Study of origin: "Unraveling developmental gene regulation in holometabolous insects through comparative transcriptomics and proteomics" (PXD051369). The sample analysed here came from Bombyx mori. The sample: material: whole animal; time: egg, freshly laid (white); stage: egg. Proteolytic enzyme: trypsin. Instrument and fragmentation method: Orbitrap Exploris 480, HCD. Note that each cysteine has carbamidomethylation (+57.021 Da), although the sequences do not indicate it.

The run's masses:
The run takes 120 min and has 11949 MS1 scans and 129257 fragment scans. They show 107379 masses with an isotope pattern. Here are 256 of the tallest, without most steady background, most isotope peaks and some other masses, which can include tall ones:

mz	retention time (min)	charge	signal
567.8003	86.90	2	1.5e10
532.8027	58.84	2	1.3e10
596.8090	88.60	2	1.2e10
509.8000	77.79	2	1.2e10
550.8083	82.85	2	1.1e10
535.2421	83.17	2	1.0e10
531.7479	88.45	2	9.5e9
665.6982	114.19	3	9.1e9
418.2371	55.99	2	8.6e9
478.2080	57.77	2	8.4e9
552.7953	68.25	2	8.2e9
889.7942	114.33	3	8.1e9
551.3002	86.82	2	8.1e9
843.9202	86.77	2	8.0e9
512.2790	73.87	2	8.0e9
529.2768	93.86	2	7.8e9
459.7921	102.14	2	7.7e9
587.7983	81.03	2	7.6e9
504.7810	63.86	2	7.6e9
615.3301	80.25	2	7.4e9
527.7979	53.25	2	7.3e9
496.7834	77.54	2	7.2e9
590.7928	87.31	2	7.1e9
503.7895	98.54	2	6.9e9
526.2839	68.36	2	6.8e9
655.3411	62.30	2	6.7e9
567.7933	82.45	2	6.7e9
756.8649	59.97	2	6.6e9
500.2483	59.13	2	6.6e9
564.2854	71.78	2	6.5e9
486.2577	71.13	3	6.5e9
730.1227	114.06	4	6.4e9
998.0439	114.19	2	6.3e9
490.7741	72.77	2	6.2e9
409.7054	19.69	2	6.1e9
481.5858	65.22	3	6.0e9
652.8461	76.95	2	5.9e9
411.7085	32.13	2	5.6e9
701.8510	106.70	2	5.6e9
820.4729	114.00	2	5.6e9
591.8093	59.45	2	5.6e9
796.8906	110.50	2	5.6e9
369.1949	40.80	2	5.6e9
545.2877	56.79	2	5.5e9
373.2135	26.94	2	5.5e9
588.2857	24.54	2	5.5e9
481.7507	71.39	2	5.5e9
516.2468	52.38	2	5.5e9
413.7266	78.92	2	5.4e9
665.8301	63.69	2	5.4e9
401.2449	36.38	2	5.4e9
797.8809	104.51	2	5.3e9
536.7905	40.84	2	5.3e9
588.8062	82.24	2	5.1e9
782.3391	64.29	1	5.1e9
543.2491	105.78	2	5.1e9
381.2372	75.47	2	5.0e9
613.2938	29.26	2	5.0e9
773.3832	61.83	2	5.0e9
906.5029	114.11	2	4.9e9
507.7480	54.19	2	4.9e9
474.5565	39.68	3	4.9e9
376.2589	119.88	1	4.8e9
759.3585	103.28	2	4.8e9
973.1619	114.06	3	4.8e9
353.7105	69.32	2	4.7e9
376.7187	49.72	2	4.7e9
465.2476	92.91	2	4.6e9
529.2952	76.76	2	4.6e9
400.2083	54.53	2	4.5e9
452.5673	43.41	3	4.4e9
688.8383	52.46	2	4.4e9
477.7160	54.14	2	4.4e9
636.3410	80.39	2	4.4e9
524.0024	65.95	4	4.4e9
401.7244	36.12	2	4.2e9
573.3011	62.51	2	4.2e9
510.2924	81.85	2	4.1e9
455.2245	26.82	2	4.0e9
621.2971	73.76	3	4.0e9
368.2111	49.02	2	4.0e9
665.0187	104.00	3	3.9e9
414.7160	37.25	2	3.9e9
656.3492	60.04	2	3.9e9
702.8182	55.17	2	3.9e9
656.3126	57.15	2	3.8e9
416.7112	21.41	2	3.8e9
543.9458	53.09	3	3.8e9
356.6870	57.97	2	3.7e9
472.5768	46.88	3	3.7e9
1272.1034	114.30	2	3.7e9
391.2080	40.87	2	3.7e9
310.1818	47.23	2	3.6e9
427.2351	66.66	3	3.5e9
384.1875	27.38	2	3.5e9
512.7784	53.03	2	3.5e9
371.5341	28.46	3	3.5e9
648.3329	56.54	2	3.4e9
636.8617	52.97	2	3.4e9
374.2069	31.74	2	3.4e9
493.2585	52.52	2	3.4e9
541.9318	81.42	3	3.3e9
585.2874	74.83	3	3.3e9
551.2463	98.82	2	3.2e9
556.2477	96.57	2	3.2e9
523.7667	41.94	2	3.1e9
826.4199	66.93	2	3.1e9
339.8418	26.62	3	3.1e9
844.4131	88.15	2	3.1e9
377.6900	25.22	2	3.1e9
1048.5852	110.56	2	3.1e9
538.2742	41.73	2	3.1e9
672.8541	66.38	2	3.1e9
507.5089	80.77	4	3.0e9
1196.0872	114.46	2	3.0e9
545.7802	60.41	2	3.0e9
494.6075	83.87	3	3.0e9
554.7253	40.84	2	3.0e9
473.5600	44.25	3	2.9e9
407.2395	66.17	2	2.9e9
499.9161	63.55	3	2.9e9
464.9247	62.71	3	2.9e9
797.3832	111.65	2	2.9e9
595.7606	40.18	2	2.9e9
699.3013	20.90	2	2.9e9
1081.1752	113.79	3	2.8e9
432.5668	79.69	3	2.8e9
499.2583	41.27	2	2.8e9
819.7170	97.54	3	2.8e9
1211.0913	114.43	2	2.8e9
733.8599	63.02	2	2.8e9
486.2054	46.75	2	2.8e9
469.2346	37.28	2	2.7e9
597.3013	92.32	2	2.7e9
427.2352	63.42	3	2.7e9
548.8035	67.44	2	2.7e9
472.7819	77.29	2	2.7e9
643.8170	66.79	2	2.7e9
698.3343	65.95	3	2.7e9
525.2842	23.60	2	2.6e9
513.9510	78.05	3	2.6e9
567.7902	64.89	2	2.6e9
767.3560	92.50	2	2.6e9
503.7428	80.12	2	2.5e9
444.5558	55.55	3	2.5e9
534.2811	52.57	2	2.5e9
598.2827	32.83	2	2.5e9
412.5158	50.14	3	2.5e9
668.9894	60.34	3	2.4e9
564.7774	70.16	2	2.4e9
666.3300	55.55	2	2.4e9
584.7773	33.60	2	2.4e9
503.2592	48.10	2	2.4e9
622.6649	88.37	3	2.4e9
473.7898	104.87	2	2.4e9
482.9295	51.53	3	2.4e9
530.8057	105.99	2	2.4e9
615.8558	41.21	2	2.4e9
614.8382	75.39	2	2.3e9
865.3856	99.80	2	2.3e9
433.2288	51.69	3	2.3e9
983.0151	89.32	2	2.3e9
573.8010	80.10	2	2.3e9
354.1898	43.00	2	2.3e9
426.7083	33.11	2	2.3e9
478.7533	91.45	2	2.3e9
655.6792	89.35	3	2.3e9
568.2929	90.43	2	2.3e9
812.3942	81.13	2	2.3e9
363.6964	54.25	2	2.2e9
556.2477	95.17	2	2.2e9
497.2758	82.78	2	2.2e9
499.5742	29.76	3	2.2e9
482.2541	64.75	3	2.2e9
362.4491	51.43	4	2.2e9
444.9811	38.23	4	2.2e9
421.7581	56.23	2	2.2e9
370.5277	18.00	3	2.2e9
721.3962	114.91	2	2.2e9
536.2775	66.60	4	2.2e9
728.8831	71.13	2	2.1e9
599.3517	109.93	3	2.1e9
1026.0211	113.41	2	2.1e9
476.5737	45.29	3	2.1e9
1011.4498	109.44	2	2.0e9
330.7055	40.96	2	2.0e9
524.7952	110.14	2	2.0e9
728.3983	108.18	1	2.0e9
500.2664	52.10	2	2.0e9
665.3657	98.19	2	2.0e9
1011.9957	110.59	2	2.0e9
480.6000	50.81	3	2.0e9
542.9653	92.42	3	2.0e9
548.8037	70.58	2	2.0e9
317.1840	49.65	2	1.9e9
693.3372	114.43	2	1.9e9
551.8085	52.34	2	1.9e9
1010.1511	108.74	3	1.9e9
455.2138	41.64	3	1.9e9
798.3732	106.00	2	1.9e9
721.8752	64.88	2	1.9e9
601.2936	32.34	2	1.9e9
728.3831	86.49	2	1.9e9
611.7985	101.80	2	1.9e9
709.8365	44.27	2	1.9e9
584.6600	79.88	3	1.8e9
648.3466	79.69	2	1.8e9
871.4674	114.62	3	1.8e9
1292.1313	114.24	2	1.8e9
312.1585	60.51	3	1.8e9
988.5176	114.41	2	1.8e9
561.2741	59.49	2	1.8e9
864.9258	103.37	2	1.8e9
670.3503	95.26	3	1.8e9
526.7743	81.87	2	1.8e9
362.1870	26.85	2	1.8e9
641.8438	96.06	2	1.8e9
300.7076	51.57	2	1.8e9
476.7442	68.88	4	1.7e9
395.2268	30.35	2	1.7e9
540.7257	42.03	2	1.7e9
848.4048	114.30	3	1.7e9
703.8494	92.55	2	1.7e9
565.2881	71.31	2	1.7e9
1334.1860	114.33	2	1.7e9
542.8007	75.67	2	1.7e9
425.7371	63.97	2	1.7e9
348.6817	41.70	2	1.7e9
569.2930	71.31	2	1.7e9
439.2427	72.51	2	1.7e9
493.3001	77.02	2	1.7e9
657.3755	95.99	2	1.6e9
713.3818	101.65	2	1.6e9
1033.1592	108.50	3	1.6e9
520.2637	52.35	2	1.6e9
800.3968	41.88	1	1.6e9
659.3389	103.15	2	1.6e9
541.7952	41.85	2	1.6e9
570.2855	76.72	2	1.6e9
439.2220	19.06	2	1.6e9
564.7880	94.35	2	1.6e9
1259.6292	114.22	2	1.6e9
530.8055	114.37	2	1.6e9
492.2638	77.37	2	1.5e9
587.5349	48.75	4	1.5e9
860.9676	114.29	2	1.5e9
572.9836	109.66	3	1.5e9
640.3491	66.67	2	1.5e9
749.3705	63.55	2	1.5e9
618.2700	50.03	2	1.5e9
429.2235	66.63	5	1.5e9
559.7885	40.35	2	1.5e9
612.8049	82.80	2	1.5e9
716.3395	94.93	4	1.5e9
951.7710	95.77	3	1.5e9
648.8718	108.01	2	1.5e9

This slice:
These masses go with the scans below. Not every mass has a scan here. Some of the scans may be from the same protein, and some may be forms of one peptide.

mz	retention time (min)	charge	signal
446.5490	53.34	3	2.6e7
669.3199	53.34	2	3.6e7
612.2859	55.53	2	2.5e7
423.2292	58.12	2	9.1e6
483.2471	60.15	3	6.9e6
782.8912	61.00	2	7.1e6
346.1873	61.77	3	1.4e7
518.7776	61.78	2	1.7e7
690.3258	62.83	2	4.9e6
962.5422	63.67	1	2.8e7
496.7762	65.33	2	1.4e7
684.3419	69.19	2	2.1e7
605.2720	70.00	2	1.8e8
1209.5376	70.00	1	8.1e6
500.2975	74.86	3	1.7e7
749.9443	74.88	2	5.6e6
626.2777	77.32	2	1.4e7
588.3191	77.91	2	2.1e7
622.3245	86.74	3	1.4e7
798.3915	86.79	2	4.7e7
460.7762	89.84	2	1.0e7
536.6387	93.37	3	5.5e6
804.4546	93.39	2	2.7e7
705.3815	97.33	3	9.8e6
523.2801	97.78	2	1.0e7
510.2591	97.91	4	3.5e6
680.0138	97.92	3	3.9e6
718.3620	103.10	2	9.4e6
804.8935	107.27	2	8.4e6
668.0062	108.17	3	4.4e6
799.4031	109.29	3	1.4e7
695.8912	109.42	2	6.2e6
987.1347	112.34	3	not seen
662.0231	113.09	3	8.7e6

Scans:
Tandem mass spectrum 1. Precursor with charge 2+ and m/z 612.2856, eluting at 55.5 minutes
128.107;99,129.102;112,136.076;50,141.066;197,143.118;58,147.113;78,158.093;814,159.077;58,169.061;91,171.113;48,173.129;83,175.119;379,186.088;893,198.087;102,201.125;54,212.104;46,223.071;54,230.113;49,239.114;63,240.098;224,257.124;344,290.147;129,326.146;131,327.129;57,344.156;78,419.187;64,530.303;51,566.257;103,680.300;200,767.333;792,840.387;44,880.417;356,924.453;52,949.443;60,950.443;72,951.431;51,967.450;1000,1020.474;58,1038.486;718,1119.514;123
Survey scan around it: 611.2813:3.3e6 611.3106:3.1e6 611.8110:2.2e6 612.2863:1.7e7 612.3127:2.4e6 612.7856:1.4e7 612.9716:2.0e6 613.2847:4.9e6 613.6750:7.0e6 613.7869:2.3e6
Suggested sequence: NAASLSNFEDR (almost certain)
From: Glycerol-3-phosphate dehydrogenase [NAD(+)] (692517, A0A8R2HLH5)
Annotated peaks:
141.066	int AS-18
158.093	a2
159.077	int AS
169.061	b2-17
173.129	int SL-28
175.119	y1
186.088	b2
201.125	int SL
212.104	int AAS-18
230.113	int AAS
239.114	b3-18
240.098	b3-17
257.124	b3
290.147	y2
326.146	b4-18
327.129	b4-17
344.156	b4
419.187	y3
566.257	y4
680.300	y5
767.333	y6
880.417	y7
949.443	y8-18
950.443	y8-18 isotope
967.450	y8
1020.474	y9-18
1038.486	y9

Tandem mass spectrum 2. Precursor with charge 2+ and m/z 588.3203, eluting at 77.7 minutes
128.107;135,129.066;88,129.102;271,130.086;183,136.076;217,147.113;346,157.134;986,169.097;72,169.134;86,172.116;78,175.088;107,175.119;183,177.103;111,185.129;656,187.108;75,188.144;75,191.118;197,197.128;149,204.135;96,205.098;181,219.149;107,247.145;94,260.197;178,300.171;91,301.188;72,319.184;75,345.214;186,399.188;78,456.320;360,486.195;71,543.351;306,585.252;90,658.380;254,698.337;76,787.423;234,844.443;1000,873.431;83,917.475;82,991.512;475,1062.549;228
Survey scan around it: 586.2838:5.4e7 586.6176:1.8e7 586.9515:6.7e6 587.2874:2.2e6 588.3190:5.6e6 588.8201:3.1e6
Suggested sequence: LAFGEDSPVIK (almost certain)
From: Aspartate aminotransferase (732869, Q1HQC7)
Annotated peaks:
129.102	y1-18
130.086	y1-17
147.113	y1
157.134	a2
169.134	int PV-28
177.103	int FG-28
185.129	b2
197.128	int PV
205.098	int FG
260.197	y2
399.188	int DSPV
456.320	y4
543.351	y5
658.380	y6
787.423	y7
844.443	y8
991.512	y9
1062.549	y10

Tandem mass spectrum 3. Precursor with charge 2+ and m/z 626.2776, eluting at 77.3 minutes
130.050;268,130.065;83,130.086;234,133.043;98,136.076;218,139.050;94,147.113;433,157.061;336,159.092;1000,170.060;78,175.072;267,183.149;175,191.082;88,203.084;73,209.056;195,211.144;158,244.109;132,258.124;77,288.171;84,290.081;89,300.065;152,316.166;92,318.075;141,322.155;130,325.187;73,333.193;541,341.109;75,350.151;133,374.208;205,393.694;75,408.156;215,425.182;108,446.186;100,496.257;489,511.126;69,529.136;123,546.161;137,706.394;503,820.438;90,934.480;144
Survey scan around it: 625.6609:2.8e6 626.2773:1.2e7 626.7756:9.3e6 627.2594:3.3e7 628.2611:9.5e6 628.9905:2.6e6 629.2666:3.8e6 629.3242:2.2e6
Suggested sequence: [Acetyl]-DCNNPIYWK (highly likely)
From: Uncharacterized protein (A0A8R2HNS8)
Annotated peaks:
130.050	a1
130.086	y1-17
133.043	C(cam) immonium
136.076	Y immonium
147.113	y1
159.092	W immonium
183.149	int PI-28
211.144	int PI
290.081	a2
300.065	b2-18
316.166	y2-17
318.075	b2
322.155	int YW-28
325.187	int NPI
333.193	y2
350.151	int YW
374.208	int PIY
496.257	y3
529.136	b4-17
546.161	b4
706.394	y5
820.438	y6
934.480	y7

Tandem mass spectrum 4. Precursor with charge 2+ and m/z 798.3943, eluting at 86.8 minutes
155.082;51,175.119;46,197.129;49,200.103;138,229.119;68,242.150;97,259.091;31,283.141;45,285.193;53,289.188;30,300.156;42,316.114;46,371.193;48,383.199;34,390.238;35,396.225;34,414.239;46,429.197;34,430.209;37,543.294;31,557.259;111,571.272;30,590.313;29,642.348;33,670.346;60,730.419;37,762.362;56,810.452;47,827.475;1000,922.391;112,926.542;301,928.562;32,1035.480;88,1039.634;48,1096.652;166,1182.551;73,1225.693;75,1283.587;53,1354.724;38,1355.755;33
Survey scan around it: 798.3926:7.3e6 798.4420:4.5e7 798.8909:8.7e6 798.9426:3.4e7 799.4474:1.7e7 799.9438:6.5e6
Suggested sequence: AGALTFLCGDEATAAK (almost certain)
From: Aspartate aminotransferase (732869, Q1HQC7)
Annotated peaks:
200.103	b3
242.150	int GAL
289.188	y3
316.114	int DEA
390.238	y4
396.225	b5-18
414.239	b5
543.294	b6-18
590.313	y6
762.362	y8
922.391	y9
1035.480	y10
1182.551	y11
1283.587	y12

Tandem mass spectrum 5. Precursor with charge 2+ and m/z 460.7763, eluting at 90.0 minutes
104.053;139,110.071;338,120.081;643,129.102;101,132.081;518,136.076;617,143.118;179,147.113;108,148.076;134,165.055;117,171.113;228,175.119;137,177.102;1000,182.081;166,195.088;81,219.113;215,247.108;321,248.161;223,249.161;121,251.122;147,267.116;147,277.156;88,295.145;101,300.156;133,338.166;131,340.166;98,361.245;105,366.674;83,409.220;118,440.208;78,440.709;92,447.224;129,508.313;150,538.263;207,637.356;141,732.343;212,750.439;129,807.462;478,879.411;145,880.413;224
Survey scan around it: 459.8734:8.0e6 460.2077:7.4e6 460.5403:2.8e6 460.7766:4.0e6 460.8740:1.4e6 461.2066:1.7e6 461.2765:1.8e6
Suggested sequence: LGLEFITK (almost certain)
From: Aspartate aminotransferase (732869, Q1HQC7)
Annotated peaks:
120.081	F immonium
129.102	y1-18
143.118	a2
147.113	y1
171.113	b2
248.161	y2
300.156	int GLE
361.245	y3
447.224	int GLEF
508.313	y4
637.356	y5
750.439	y6
807.462	y7

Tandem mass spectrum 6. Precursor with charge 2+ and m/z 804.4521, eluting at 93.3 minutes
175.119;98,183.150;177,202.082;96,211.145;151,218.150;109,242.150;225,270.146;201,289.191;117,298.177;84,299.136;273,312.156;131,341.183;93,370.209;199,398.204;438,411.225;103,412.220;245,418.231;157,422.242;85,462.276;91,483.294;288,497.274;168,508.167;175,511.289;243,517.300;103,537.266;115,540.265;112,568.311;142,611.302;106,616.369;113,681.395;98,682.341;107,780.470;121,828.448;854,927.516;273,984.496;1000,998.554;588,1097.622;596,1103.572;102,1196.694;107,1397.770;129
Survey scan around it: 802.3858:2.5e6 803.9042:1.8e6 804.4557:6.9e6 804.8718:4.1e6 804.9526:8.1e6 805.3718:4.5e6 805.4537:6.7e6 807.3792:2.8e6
Suggested sequence: LPSNVVAVPDVVEAAK (almost certain)
From: Glycerol-3-phosphate dehydrogenase [NAD(+)] (692517, A0A8R2HLH5)
Annotated peaks:
183.150	a2
202.082	int SN
211.145	b2
218.150	y2
289.191	y3
298.177	b3
299.136	int PSN
312.156	int VPD
398.204	int PSNV
411.225	int VPDV
412.220	b4
418.231	y4
483.294	a5
497.274	int PSNVV
511.289	b5
517.300	y5
540.265	int PDVVE
568.311	int PSNVVA
611.302	int PDVVEA
616.369	y6
681.395	b7
780.470	b8
828.448	y8
927.516	y9
998.554	y10
1097.622	y11
1196.694	y12
1397.770	y14

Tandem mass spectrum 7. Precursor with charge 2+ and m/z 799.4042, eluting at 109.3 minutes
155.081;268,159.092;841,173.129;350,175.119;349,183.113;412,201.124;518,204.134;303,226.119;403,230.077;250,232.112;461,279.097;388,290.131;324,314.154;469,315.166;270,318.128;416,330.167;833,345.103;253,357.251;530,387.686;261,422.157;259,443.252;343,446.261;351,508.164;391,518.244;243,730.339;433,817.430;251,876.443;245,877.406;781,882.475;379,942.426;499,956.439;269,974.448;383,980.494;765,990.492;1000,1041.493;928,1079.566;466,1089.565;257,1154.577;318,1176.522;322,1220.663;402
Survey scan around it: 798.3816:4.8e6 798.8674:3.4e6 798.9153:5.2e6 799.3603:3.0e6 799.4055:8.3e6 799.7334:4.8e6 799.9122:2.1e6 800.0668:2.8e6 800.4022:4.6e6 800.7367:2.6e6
Suggested sequence: VTMWVYEEIIEGK selected as M+1 (almost certain)
From: Glycerol-3-phosphate dehydrogenase [NAD(+)] (692517, A0A8R2HLH5)
Annotated peaks:
159.092	W immonium
173.129	a2
183.113	b2-18
201.124	b2
204.134	y2
314.154	b3-18
315.166	y3-18
422.157	int YEE
446.261	y4
518.244	b4
817.430	y7
980.494	y8
1079.566	y9

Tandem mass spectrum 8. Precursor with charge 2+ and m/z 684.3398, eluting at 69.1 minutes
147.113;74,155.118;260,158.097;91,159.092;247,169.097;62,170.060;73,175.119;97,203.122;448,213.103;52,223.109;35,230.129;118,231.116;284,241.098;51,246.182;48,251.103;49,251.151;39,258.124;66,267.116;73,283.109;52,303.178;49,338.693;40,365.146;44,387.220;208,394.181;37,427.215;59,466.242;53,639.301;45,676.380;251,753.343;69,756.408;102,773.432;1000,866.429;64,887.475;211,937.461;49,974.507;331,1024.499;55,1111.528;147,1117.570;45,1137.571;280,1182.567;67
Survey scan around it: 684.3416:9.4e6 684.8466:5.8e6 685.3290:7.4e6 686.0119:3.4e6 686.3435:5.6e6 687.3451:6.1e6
Suggested sequence: VMYSNPPLYGAR (almost certain)
From: Aspartate aminotransferase (732869, Q1HQC7)
Annotated peaks:
175.119	y1
203.122	a2
213.103	b2-18
223.109	int YS-28
231.116	b2
251.103	int YS
303.178	y3
338.693	y6^2+
365.146	int YSN
387.220	y7^2+
394.181	b3
466.242	y4
676.380	y6
756.408	y7-17
773.432	y7
887.475	y8
974.507	y9
1137.571	y10

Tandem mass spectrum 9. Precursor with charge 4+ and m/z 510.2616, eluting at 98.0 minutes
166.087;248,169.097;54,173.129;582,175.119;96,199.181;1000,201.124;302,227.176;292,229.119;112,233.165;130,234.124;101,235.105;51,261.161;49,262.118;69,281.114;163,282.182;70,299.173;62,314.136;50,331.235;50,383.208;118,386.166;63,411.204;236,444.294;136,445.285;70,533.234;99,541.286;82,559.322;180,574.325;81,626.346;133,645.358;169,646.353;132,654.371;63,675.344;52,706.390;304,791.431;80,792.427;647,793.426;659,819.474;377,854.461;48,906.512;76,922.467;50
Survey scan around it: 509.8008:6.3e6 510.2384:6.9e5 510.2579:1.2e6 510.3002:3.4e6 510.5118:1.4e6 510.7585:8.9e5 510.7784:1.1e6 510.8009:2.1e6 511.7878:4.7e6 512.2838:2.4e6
Suggested sequence: NFLDTVPTDIMHLHTQR (highly likely)
From: ATP-binding cassette sub-family F member 3 (A0A8R2QYC9)
Annotated peaks:
175.119	y1
234.124	a2
262.118	b2
541.286	y4
654.371	y5
791.431	y6
922.467	y7
Likely also present: LIFAENAIK (2+), giving b2 227.176, y3 331.235, b4 445.285, b5 574.325, y6 645.358, y7 792.427

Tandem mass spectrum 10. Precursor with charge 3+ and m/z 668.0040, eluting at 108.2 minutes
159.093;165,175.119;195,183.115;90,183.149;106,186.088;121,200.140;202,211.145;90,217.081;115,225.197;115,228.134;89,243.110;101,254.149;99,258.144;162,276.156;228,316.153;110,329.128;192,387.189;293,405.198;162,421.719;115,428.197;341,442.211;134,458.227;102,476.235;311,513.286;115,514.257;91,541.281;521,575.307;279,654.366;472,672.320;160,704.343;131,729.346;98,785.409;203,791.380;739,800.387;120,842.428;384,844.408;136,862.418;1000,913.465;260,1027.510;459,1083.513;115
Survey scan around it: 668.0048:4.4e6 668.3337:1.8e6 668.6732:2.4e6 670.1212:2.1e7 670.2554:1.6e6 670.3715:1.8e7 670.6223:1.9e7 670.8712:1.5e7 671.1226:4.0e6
Suggested sequence: IPCAVLMGANIASEVAEEK (highly likely); alternatively PICAVLMGANIASEVAEEK (less likely)
From: Glycerol-3-phosphate dehydrogenase [NAD(+)] (692517, A0A8R2HLH5)
Annotated peaks, assuming the first:
183.149	a2
186.088	int AN
200.140	int NI-28
211.145	b2
217.081	int SE
228.134	int NI
243.110	int GAN
258.144	y2-18
276.156	y2
316.153	int SEV
329.128	int PCA
387.189	y3-18
405.198	y3
428.197	int PCAV
442.211	b4
458.227	y4-18
476.235	y4
513.286	a5
541.281	b5
575.307	y5
654.366	b6
672.320	int PCAVLM
704.343	y6
785.409	b7
791.380	y7
842.428	b8
844.408	y8-18
862.418	y8
913.465	b9
1027.510	b10

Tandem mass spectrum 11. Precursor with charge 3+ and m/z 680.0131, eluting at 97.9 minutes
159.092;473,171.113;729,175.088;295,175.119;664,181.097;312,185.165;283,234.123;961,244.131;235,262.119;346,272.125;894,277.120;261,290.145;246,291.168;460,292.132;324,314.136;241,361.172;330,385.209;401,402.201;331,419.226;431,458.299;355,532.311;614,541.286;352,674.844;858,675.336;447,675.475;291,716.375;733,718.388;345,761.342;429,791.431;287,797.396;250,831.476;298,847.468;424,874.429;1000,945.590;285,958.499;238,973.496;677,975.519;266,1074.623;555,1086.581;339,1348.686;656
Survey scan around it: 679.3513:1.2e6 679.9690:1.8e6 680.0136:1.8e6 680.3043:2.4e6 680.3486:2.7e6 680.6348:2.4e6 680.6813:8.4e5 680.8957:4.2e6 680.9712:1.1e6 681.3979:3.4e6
Same neutral mass as scan 9, at another charge and at about the same time. The peaks in common include scan 9's b2, y1, y4 and y6.
Suggested sequence: NFLDTVPTDIMHLHTQR (highly likely)
From: ATP-binding cassette sub-family F member 3 (A0A8R2QYC9)
Annotated peaks:
175.119	y1
234.123	a2
262.119	b2
314.136	int PTD
541.286	y4
674.844	y11^2+
791.431	y6
1348.686	y11
Likely also present: DGVLVINIEDDR (2+), giving b3 272.125, y2 290.145, b4 385.209, y6 761.342, y7 874.429, y8 973.496, y9 1086.581

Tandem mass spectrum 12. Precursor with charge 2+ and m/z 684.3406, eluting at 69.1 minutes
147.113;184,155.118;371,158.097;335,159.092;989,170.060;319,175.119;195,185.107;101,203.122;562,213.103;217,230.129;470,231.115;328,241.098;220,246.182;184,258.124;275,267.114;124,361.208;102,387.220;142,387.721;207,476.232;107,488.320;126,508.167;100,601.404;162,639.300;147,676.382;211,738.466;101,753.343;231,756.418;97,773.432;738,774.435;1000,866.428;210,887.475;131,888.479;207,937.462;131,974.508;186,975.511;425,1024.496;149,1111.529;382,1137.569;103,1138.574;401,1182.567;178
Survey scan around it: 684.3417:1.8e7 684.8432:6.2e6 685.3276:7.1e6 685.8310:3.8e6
Same precursor as scan 8 and at about the same time. Shared peaks include that scan's b2, y1, y6, y7, y7^2+, y8, y9 and y10.
Suggested sequence: VMYSNPPLYGAR (almost certain)
From: Aspartate aminotransferase (732869, Q1HQC7)
Annotated peaks:
175.119	y1
203.122	a2
231.115	b2
387.220	y7^2+
676.382	y6
773.432	y7
887.475	y8
974.508	y9
1137.569	y10

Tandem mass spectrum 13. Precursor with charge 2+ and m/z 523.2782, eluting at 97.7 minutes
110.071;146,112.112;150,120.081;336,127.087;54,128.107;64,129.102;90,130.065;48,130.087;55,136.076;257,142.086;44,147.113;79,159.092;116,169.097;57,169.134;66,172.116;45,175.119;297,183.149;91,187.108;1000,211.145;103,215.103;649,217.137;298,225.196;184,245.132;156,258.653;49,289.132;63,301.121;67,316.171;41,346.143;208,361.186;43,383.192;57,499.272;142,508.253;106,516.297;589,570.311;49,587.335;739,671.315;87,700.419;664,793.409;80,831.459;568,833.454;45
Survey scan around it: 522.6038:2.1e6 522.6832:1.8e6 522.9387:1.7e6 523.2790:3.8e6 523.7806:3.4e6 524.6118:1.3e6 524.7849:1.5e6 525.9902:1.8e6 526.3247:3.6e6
Suggested sequence: DVMLAPLMR (almost certain)
From: Glycerol-3-phosphate dehydrogenase [NAD(+)] (692517, A0A8R2HLH5)
Annotated peaks:
169.097	int AP
175.119	y1
183.149	int PL-28
187.108	a2
211.145	int PL
215.103	b2
217.137	int ML-28
245.132	int ML
258.653	y4^2+
289.132	y2-17
316.171	int MLA
346.143	b3
499.272	y4-17
516.297	y4
570.311	y5-17
587.335	y5
700.419	y6
831.459	y7

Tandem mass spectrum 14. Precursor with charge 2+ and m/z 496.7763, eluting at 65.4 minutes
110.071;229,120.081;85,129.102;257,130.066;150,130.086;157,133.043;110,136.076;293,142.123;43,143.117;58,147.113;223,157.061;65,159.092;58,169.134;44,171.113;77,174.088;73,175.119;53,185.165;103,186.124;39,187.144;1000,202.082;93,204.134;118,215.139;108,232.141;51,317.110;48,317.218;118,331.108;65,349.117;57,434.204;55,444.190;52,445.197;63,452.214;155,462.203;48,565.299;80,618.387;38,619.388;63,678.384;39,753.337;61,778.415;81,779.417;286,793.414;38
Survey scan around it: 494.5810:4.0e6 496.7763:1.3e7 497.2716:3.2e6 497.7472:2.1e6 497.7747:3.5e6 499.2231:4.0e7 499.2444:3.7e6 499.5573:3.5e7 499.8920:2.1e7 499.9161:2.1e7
Suggested sequence: TICSTLLGK (almost certain)
From: Glycerol-3-phosphate dehydrogenase [NAD(+)] (692517, A0A8R2HLH5)
Annotated peaks:
129.102	y1-18
130.086	y1-17
133.043	C(cam) immonium
143.117	int LG-28
147.113	y1
171.113	int LG
186.124	y2-18
187.144	a2
204.134	y2
215.139	b2
317.218	y3
331.108	int CST-18
349.117	int CST
434.204	a4
444.190	b4-18
462.203	b4
618.387	y6
778.415	y7

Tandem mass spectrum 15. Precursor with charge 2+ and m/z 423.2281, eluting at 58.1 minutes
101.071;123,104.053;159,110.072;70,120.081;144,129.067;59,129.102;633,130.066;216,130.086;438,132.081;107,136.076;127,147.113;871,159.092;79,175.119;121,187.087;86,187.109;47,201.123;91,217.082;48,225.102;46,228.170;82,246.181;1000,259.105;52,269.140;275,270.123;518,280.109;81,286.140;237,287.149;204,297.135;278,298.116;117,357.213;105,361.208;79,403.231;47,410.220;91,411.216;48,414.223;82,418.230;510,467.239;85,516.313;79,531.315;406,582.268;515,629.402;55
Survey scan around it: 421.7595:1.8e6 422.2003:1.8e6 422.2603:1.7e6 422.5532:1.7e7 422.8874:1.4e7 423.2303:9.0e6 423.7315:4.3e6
Suggested sequence: QWLGDVK (almost certain)
From: Aspartate aminotransferase (732869, Q1HQC7)
Annotated peaks:
101.071	a1
129.102	y1-18
130.086	y1-17
147.113	y1
159.092	W immonium
228.170	y2-18
246.181	y2
286.140	int LGD
287.149	a2
297.135	b2-18
298.116	b2-17
361.208	y3
410.220	b3-18
414.223	precursor-18^2+
418.230	y4
467.239	b4-18
531.315	y5
582.268	b5-18

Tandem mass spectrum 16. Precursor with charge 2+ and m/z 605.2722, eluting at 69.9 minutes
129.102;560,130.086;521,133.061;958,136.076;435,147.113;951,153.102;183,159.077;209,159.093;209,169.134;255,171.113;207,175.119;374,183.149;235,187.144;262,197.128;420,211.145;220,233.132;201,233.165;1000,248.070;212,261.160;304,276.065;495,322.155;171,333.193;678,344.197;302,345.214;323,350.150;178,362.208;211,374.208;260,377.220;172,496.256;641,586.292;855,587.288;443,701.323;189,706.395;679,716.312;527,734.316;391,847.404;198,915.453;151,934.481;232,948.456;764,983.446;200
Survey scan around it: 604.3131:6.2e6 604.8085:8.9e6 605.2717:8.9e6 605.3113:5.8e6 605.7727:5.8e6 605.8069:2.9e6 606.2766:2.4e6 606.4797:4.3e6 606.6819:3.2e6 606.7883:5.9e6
Against scan 3, the neutral mass is about 42.01 Da lighter. Shared peaks include scan 3's y1, y2, y3, y5 and y7. Moved by the same mass: that scan's b2 to 276.065.
Suggested sequence: DCNNPIYWK (almost certain)
From: Uncharacterized protein (A0A8R2HNS8)
Annotated peaks:
129.102	y1-18
130.086	y1-17
136.076	Y immonium
147.113	y1
159.093	W immonium
248.070	a2
276.065	b2
333.193	y2
374.208	int PIY
496.256	y3
706.395	y5
934.481	y7

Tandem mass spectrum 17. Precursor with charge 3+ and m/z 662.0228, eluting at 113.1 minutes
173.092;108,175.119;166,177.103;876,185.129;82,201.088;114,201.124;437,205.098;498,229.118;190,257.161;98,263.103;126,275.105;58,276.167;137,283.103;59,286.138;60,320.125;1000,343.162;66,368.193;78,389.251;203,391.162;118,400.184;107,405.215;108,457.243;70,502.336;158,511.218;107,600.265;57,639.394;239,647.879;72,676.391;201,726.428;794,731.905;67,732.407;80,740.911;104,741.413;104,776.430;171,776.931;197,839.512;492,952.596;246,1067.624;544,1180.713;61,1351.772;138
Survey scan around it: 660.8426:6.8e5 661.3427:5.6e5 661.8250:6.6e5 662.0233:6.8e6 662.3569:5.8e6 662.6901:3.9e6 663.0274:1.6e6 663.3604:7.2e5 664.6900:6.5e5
Suggested sequence: GFDIAEGGGIDLISHIITR (almost certain)
From: Glycerol-3-phosphate dehydrogenase [NAD(+)] (692517, A0A8R2HLH5)
Annotated peaks:
173.092	int AE-28
175.119	y1
177.103	a2
185.129	int IA
201.088	int AE
201.124	int IS
205.098	b2
229.118	int DI
263.103	int FD
276.167	y2
286.138	int GID
320.125	b3
343.162	int GGID
389.251	y3
502.336	y4
639.394	y5
647.879	y12^2+
676.391	y13^2+
726.428	y6
731.905	y14-18^2+
732.407	y14-18^2+ isotope
740.911	y14^2+
741.413	y14^2+ isotope
776.430	y15^2+
776.931	y15^2+ isotope
839.512	y7
952.596	y8
1067.624	y9
1180.713	y10
1351.772	y13

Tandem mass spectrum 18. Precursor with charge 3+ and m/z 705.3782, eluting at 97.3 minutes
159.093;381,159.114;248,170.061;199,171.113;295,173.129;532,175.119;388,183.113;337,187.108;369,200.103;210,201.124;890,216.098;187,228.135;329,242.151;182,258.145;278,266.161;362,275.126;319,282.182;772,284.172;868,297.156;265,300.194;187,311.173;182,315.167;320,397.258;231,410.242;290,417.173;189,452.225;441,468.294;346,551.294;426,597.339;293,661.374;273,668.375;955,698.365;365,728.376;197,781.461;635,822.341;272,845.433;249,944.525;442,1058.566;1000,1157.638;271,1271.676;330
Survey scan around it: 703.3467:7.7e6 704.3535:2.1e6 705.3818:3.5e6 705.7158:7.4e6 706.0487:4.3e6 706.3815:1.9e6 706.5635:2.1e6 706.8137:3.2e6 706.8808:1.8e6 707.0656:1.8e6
Suggested sequence: ISVAGISSQNVNYIAEAIHK (almost certain)
From: Aspartate aminotransferase (732869, Q1HQC7)
Annotated peaks:
159.114	int SV-28
171.113	int VA
173.129	a2
183.113	b2-18
187.108	int SV
201.124	b2
216.098	int SQ
228.135	int VAG
242.151	int AGI
258.145	int SVA
266.161	y2-18
282.182	b3-18
284.172	y2
300.194	b3
315.167	int SVAG
397.258	y3
410.242	b5-18
417.173	int SSQN
468.294	y4
597.339	y5
668.375	y6
781.461	y7
944.525	y8
1058.566	y9
1157.638	y10
1271.676	y11

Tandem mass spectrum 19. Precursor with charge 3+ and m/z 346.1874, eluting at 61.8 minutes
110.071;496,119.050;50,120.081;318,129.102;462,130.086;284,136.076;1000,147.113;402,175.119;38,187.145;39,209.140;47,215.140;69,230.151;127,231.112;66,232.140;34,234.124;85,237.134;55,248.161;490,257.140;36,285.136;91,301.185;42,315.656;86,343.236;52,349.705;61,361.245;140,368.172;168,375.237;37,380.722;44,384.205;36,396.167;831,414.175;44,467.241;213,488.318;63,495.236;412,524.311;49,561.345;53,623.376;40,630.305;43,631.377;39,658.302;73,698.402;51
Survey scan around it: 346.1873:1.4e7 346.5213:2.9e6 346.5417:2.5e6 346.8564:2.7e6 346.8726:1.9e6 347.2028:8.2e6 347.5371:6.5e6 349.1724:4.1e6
Suggested sequence: EFHVYLTK (almost certain)
From: Aspartate aminotransferase (732869, Q1HQC7)
Annotated peaks:
110.071	H immonium
120.081	F immonium
129.102	y1-18
130.086	y1-17
136.076	Y immonium
147.113	y1
187.145	int LT-28
209.140	int HV-28
215.140	int LT
230.151	y2-18
237.134	int HV
248.161	y2
257.140	int FH-28
285.136	int FH
343.236	y3-18
361.245	y3
380.722	y6^2+
384.205	int FHV
396.167	b3-18
414.175	b3
495.236	b4-18
524.311	y4
623.376	y5
658.302	b5-18

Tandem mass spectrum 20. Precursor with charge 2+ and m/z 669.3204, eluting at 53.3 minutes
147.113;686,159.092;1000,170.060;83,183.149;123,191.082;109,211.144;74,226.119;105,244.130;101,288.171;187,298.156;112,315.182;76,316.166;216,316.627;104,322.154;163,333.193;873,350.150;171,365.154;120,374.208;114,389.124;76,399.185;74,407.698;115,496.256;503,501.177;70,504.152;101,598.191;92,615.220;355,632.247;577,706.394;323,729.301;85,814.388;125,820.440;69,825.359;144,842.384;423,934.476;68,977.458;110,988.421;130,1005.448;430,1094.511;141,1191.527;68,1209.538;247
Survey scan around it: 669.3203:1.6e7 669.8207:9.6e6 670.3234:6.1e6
Relative to scan 16, the neutral mass is about 128.10 Da heavier. Recurring here: that scan's y1, y2, y3, y5 and y7.
Suggested sequence: KDCNNPIYWK (almost certain)
From: Uncharacterized protein (A0A8R2HNS8)
Annotated peaks:
147.113	y1
159.092	W immonium
183.149	int PI-28
211.144	int PI
226.119	b2-18
244.130	b2
315.182	y2-18
316.166	y2-17
316.627	b5^2+
322.154	int YW-28
333.193	y2
350.150	int YW
365.154	b6^2+
374.208	int PIY
389.124	int CNN
496.256	y3
501.177	b4-17
504.152	int DCNN
615.220	b5-17
632.247	b5
706.394	y5
729.301	b6
814.388	a7
820.440	y6
825.359	b7-17
842.384	b7
934.476	y7
977.458	a8
988.421	b8-17
1005.448	b8
1094.511	y8
1191.527	b9
1209.538	y9

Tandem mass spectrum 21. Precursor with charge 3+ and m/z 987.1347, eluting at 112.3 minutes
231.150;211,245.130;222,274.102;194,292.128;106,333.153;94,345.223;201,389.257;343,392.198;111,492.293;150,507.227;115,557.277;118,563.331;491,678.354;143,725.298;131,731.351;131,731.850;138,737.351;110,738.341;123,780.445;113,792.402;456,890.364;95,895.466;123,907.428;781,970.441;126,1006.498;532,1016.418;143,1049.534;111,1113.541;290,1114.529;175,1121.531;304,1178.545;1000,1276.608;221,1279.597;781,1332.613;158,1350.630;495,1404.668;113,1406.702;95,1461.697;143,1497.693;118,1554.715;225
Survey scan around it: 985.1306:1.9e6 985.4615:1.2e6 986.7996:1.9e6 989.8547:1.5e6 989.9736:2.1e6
Suggested sequence: KLFPFFDM[Oxidation]AYQGFATGDVDNDAFAVR selected as M+1 (almost certain)
From: Aspartate aminotransferase (732869, Q1HQC7)
Annotated peaks:
245.130	int FP
274.102	int TGD
292.128	int YQ
333.153	int QGF
345.223	y3
389.257	b3
392.198	int FPF
492.293	y4
507.227	int PFFD
557.277	b9^2+
563.331	y5
678.354	y6
725.298	int PFFDM[Oxidation]A
731.351	b12^2+
731.850	b12^2+ isotope
780.445	b6
792.402	y7
895.466	b7
907.428	y8
1006.498	y9
1113.541	b9
1121.531	y10
1178.545	y11
1276.608	b10
1279.597	y12
1332.613	y13-18
1350.630	y13
1404.668	b11
1461.697	b12
1497.693	y14
1554.715	y15

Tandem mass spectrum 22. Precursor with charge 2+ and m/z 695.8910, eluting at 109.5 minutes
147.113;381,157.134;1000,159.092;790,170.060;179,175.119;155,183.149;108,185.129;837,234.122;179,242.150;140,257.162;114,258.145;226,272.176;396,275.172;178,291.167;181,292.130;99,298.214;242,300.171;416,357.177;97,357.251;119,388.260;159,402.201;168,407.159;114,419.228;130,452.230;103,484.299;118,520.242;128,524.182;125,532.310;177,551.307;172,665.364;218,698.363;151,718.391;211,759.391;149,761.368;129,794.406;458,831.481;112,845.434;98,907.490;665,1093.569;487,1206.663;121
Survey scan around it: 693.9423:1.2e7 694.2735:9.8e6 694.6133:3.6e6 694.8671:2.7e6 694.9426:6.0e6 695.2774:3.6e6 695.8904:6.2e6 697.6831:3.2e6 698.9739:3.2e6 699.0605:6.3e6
Suggested sequence: AIIWLENYLQK (almost certain)
From: ATP-binding cassette sub-family F member 3 (A0A8R2QYC9)
Annotated peaks:
147.113	y1
157.134	a2
159.092	W immonium
185.129	b2
242.150	int LQ
257.162	y2-18
258.145	y2-17
272.176	int IW-28
275.172	y2
298.214	b3
300.171	int IW
357.177	int LEN
388.260	y3
407.159	int ENY
520.242	int LENY
665.364	y5
794.406	y6
907.490	y7
1093.569	y8
1206.663	y9

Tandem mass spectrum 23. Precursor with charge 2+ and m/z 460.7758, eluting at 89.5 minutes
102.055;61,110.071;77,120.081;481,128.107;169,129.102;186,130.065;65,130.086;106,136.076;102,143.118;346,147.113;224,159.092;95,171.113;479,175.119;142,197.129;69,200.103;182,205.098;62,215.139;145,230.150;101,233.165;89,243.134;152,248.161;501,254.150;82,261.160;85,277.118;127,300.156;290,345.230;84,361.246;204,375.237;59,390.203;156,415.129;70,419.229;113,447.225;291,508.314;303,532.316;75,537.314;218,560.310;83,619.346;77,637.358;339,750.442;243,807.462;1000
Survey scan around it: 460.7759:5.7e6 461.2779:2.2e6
The same precursor as scan 5. Shared peaks include scan 5's b2, y1, y2, y3, y4, y5, y6 and y7.
Suggested sequence: LGLEFITK (almost certain)
From: Aspartate aminotransferase (732869, Q1HQC7)
Annotated peaks:
102.055	E immonium
120.081	F immonium
129.102	y1-18
130.086	y1-17
143.118	a2
147.113	y1
171.113	b2
197.129	int IT-18
215.139	int IT
230.150	y2-18
233.165	int FI-28
243.134	int LE
248.161	y2
261.160	int FI
277.118	int EF
300.156	int GLE
361.246	y3
390.203	int LEF
447.225	int GLEF
508.314	y4
532.316	a5
560.310	b5
619.346	y5-18
637.358	y5
750.442	y6
807.462	y7

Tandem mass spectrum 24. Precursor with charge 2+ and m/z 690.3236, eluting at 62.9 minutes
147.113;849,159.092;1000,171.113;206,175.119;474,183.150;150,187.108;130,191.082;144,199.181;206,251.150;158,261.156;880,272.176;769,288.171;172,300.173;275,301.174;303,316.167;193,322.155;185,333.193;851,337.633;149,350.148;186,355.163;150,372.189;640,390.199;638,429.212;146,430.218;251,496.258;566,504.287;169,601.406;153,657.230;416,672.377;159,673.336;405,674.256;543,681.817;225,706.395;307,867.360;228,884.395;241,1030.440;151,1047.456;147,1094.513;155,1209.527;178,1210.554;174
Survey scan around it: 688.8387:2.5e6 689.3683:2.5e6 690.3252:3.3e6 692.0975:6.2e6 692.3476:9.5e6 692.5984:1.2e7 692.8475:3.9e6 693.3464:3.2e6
Against scan 20, this peptide measures about 42.01 Da heavier. Shared peaks include that scan's y1, y2, y3, y5, y8 and y9. Shifted by that mass, divided by the ion's charge: that scan's b5 to 674.256, b5^2+ to 337.633, b7 to 884.395, b8 to 1047.456.
Suggested sequence: [Acetyl]-KDCNNPIYWK (highly likely)
From: Uncharacterized protein (A0A8R2HNS8)
Annotated peaks:
147.113	y1
159.092	W immonium
171.113	b1
316.167	y2-17
322.155	int YW-28
333.193	y2
337.633	b5^2+
350.148	int YW
496.258	y3
657.230	b5-17
674.256	b5
681.817	precursor-17^2+
706.395	y5
867.360	b7-17
884.395	b7
1030.440	b8-17
1047.456	b8
1094.513	y8
1209.527	y9

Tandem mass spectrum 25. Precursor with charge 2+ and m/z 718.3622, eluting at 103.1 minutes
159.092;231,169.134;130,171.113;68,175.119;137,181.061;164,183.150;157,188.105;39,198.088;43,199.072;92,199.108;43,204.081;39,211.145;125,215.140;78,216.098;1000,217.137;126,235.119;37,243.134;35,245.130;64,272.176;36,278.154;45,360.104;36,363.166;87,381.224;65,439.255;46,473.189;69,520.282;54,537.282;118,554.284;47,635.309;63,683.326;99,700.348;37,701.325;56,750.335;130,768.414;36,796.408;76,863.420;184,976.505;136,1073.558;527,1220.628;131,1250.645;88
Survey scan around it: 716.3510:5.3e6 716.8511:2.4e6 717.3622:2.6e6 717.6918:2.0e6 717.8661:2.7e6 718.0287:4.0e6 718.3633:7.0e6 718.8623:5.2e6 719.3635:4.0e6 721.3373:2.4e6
Suggested sequence: SQFPLIDDELMK (almost certain)
From: ATP-binding cassette sub-family F member 3 (A0A8R2QYC9)
Annotated peaks:
183.150	int PL-28
188.105	a2
198.088	b2-18
199.072	b2-17
211.145	int PL
215.140	int EL-28
216.098	b2
243.134	int EL
245.130	int FP
278.154	y2
360.104	int DDE
363.166	b3
439.255	int PLID
473.189	int IDDE
520.282	y4
537.282	y9^2+
554.284	int PLIDD
635.309	y5
683.326	int PLIDDE
750.335	y6
863.420	y7
976.505	y8
1073.558	y9
1220.628	y10

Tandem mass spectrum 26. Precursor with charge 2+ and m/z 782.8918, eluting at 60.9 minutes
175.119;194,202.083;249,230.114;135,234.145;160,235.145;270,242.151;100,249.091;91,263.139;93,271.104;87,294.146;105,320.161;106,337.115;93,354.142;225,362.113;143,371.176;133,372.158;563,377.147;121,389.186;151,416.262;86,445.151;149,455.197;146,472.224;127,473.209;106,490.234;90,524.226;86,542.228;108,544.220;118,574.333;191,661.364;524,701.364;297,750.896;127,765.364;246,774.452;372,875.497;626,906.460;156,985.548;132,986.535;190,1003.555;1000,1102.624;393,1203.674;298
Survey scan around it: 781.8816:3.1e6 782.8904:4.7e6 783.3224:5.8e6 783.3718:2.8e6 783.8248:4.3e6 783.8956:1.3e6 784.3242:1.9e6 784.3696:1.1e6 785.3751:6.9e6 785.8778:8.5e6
Suggested sequence: SNCTVQTLSGTGALR (almost certain)
From: Aspartate aminotransferase (732869, Q1HQC7)
Annotated peaks:
175.119	y1
202.083	b2
230.114	int QT
242.151	int GAL
362.113	b3
416.262	y4
445.151	b4-18
544.220	b5-18
574.333	y6
661.364	y7
774.452	y8
875.497	y9
985.548	y10-18
986.535	y10-17
1003.555	y10
1102.624	y11
1203.674	y12

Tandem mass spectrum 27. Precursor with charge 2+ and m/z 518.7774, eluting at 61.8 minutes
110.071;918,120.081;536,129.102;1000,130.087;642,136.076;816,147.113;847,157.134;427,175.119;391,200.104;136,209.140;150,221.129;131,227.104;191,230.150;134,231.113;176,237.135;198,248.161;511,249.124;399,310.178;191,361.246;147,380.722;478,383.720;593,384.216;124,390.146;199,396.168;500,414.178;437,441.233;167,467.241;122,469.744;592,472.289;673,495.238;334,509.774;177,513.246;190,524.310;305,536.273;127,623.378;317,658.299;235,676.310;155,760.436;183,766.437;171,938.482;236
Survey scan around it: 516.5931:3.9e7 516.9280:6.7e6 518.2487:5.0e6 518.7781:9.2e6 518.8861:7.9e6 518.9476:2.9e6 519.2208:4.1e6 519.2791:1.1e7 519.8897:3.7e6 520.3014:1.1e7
Same neutral mass as scan 19, in a different charge state and at about the same time. Recurring here: that scan's b3, y1, y2, y3, y4, y5 and y6^2+.
Suggested sequence: EFHVYLTK (almost certain)
From: Aspartate aminotransferase (732869, Q1HQC7)
Annotated peaks:
110.071	H immonium
120.081	F immonium
129.102	y1-18
130.087	y1-17
136.076	Y immonium
147.113	y1
209.140	int HV-28
230.150	y2-18
237.135	int HV
248.161	y2
249.124	a2
361.246	y3
380.722	y6^2+
396.168	b3-18
414.178	b3
495.238	b4-18
509.774	precursor-18^2+
513.246	b4
524.310	y4
623.378	y5
658.299	b5-18
676.310	b5
760.436	y6

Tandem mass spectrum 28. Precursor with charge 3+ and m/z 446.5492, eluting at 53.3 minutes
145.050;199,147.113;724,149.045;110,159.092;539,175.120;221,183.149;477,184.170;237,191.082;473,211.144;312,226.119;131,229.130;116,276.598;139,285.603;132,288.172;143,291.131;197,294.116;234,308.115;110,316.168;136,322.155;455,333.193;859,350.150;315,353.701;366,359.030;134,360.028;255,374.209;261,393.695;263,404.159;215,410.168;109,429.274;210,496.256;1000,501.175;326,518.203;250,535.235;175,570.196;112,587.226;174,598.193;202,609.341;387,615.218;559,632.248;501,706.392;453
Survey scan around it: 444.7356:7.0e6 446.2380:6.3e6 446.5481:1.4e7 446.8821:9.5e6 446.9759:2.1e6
Same neutral mass as scan 20, at another charge and at about the same time. Shared peaks include scan 20's b5, y1, y2, y3 and y5.
Suggested sequence: KDCNNPIYWK (almost certain)
From: Uncharacterized protein (A0A8R2HNS8)
Annotated peaks:
147.113	y1
159.092	W immonium
183.149	int PI-28
211.144	int PI
226.119	b2-18
308.115	b5-17^2+
316.168	y2-17
322.155	int YW-28
333.193	y2
350.150	int YW
353.701	y5^2+
374.209	int PIY
404.159	b3
496.256	y3
501.175	b4-17
518.203	b4
609.341	y4
615.218	b5-17
632.248	b5
706.392	y5

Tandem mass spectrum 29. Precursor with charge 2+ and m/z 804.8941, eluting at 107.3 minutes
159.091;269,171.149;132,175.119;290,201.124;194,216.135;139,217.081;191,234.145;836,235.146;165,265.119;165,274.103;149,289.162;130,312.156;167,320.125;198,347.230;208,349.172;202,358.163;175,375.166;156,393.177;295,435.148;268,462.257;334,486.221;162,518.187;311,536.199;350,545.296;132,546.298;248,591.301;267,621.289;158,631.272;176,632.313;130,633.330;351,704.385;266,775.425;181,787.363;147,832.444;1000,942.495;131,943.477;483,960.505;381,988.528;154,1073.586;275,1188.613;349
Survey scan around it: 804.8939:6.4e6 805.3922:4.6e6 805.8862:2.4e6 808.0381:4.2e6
Suggested sequence: TN[Deamidated]GFDLQGALEDISK (almost certain)
From: Aspartate aminotransferase (732869, Q1HQC7)
Annotated peaks:
201.124	int IS
216.135	y2-18
217.081	b2
234.145	y2
274.103	b3
320.125	int N[Deamidated]GF
347.230	y3
358.163	int LED
435.148	int N[Deamidated]GFD
462.257	y4
518.187	b5-18
536.199	b5
591.301	y5
631.272	b6-18
704.385	y6
775.425	y7
832.444	y8
942.495	y9-18
943.477	y9-17
960.505	y9
1073.586	y10
1188.613	y11

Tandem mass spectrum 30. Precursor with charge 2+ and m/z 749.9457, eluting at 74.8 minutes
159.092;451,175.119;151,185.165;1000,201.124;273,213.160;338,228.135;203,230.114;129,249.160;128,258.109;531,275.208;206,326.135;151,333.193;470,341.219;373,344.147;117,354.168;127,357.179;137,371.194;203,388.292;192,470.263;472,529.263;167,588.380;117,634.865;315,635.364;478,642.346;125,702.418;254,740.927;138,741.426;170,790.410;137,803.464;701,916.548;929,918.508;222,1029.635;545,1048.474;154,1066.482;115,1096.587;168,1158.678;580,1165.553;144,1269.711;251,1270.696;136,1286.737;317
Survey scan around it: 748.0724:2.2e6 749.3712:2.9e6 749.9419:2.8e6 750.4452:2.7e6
Suggested sequence: LVQEILTNAELKK (almost certain)
From: Aspartate aminotransferase (732869, Q1HQC7)
Annotated peaks:
185.165	a2
213.160	b2
228.135	int VQ
230.114	int QE-28
258.109	int QE
275.208	y2
341.219	b3
357.179	int VQE
371.194	int QEI
388.292	y3
470.263	b4
634.865	y11-18^2+
635.364	y11-17^2+
702.418	y6
803.464	y7
916.548	y8
1029.635	y9
1158.678	y10
1269.711	y11-17
1286.737	y11
Likely also present: EVDINHGDSVVWK (2+), giving y2 333.193, b3 344.147, y7 790.410, b10 1066.482, b11 1165.553

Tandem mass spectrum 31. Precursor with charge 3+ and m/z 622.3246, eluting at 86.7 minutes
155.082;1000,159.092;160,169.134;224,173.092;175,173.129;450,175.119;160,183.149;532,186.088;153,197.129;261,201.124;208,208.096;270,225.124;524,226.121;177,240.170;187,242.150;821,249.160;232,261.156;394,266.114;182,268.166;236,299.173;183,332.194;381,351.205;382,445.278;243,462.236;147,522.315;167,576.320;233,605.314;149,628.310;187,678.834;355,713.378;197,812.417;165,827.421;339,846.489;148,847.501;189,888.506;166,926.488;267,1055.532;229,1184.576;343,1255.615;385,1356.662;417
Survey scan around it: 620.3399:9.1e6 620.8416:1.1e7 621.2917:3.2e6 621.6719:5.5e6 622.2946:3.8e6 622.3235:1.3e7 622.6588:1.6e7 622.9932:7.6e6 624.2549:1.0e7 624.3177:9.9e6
Suggested sequence: LQGPITAEEVNHMLANK (almost certain)
From: Glycerol-3-phosphate dehydrogenase [NAD(+)] (692517, A0A8R2HLH5)
Annotated peaks:
155.082	int GP
173.092	int TA
186.088	int QG
225.124	b2-17
242.150	b2
261.156	y2
268.166	int GPI
299.173	b3
332.194	y3
445.278	y4
576.320	y5
628.310	y11^2+
678.834	y12^2+
713.378	y6
812.417	y15^2+
827.421	y7
926.488	y8
1055.532	y9
1184.576	y10
1255.615	y11
1356.662	y12

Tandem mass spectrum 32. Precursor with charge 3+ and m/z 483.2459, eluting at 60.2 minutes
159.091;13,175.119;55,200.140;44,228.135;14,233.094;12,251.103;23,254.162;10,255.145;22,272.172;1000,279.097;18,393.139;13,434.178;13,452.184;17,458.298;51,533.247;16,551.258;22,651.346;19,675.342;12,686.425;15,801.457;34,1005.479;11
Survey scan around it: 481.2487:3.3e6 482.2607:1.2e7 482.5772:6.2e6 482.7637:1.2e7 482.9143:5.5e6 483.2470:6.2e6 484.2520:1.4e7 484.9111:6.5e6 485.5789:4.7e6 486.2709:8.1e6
Suggested sequence: EGHQVMLAQSFAK selected as M+2 (highly likely)
From: Aspartate aminotransferase (732869, Q1HQC7)
Annotated peaks:
200.140	y2-18
434.178	b4-18
452.184	b4
533.247	b5-18
551.258	b5
651.346	y6

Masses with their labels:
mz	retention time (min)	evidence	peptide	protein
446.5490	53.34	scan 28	KDCNNPIYWK	Uncharacterized protein (A0A8R2HNS8)
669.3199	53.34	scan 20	KDCNNPIYWK	Uncharacterized protein (A0A8R2HNS8)
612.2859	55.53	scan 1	NAASLSNFEDR	Glycerol-3-phosphate dehydrogenase [NAD(+)] (A0A8R2HLH5)
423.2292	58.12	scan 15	QWLGDVK	Aspartate aminotransferase (Q1HQC7)
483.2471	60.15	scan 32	EGHQVMLAQSFAK selected as M+2	Aspartate aminotransferase (Q1HQC7)
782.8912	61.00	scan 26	SNCTVQTLSGTGALR	Aspartate aminotransferase (Q1HQC7)
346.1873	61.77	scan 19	EFHVYLTK	Aspartate aminotransferase (Q1HQC7)
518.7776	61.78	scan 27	EFHVYLTK	Aspartate aminotransferase (Q1HQC7)
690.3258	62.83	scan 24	[Acetyl]-KDCNNPIYWK	Uncharacterized protein (A0A8R2HNS8)
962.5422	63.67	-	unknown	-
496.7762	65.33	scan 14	TICSTLLGK	Glycerol-3-phosphate dehydrogenase [NAD(+)] (A0A8R2HLH5)
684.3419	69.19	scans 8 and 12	VMYSNPPLYGAR	Aspartate aminotransferase (Q1HQC7)
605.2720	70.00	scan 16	DCNNPIYWK	Uncharacterized protein (A0A8R2HNS8)
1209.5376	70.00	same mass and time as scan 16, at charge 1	DCNNPIYWK	Uncharacterized protein (A0A8R2HNS8)
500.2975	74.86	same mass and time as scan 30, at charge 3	LVQEILTNAELKK	Aspartate aminotransferase (Q1HQC7)
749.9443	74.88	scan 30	LVQEILTNAELKK	Aspartate aminotransferase (Q1HQC7)
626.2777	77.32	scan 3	[Acetyl]-DCNNPIYWK	Uncharacterized protein (A0A8R2HNS8)
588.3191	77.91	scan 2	LAFGEDSPVIK	Aspartate aminotransferase (Q1HQC7)
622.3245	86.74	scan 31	LQGPITAEEVNHMLANK	Glycerol-3-phosphate dehydrogenase [NAD(+)] (A0A8R2HLH5)
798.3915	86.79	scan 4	AGALTFLCGDEATAAK	Aspartate aminotransferase (Q1HQC7)
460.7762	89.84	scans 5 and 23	LGLEFITK	Aspartate aminotransferase (Q1HQC7)
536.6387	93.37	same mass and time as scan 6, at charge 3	LPSNVVAVPDVVEAAK	Glycerol-3-phosphate dehydrogenase [NAD(+)] (A0A8R2HLH5)
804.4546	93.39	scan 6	LPSNVVAVPDVVEAAK	Glycerol-3-phosphate dehydrogenase [NAD(+)] (A0A8R2HLH5)
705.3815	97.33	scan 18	ISVAGISSQNVNYIAEAIHK	Aspartate aminotransferase (Q1HQC7)
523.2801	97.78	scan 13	DVMLAPLMR	Glycerol-3-phosphate dehydrogenase [NAD(+)] (A0A8R2HLH5)
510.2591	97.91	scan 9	NFLDTVPTDIMHLHTQR	ATP-binding cassette sub-family F member 3 (A0A8R2QYC9)
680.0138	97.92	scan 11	NFLDTVPTDIMHLHTQR	ATP-binding cassette sub-family F member 3 (A0A8R2QYC9)
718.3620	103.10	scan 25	SQFPLIDDELMK	ATP-binding cassette sub-family F member 3 (A0A8R2QYC9)
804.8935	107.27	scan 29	TN[Deamidated]GFDLQGALEDISK	Aspartate aminotransferase (Q1HQC7)
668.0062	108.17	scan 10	IPCAVLMGANIASEVAEEK	Glycerol-3-phosphate dehydrogenase [NAD(+)] (A0A8R2HLH5)
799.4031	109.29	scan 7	VTMWVYEEIIEGK selected as M+1	Glycerol-3-phosphate dehydrogenase [NAD(+)] (A0A8R2HLH5)
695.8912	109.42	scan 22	AIIWLENYLQK	ATP-binding cassette sub-family F member 3 (A0A8R2QYC9)
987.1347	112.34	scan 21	KLFPFFDM[Oxidation]AYQGFATGDVDNDAFAVR selected as M+1	Aspartate aminotransferase (Q1HQC7)
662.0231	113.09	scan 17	GFDIAEGGGIDLISHIITR	Glycerol-3-phosphate dehydrogenase [NAD(+)] (A0A8R2HLH5)

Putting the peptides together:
- Scans 1, 6, 7, 10, 13, 14, 17 and 31: 8 peptides of Glycerol-3-phosphate dehydrogenase [NAD(+)] (692517, A0A8R2HLH5). These scans cover residues 29-52, 73-88, 104-112, 125-143, 147-165, 175-183 and 301-317 of its 365 residues.
- Scans 2, 4, 5, 8, 12, 15, 18, 19, 21, 23, 26, 27, 29, 30 and 32: 12 peptides of Aspartate aminotransferase (732869, Q1HQC7). These scans cover residues 113-123, 126-148, 187-201, 238-263, 268-280, 289-304, 315-346, 398-405 and 409-428 of its 431 residues.
- Scans 3, 16, 20, 24 and 28: 2 peptides of Uncharacterized protein (A0A8R2HNS8). These scans cover residues 43-52 of its 128 residues.
- Scans 9, 11, 22 and 25: 3 peptides of ATP-binding cassette sub-family F member 3 (A0A8R2QYC9). These scans cover residues 10-21, 361-371 and 384-400 of its 706 residues.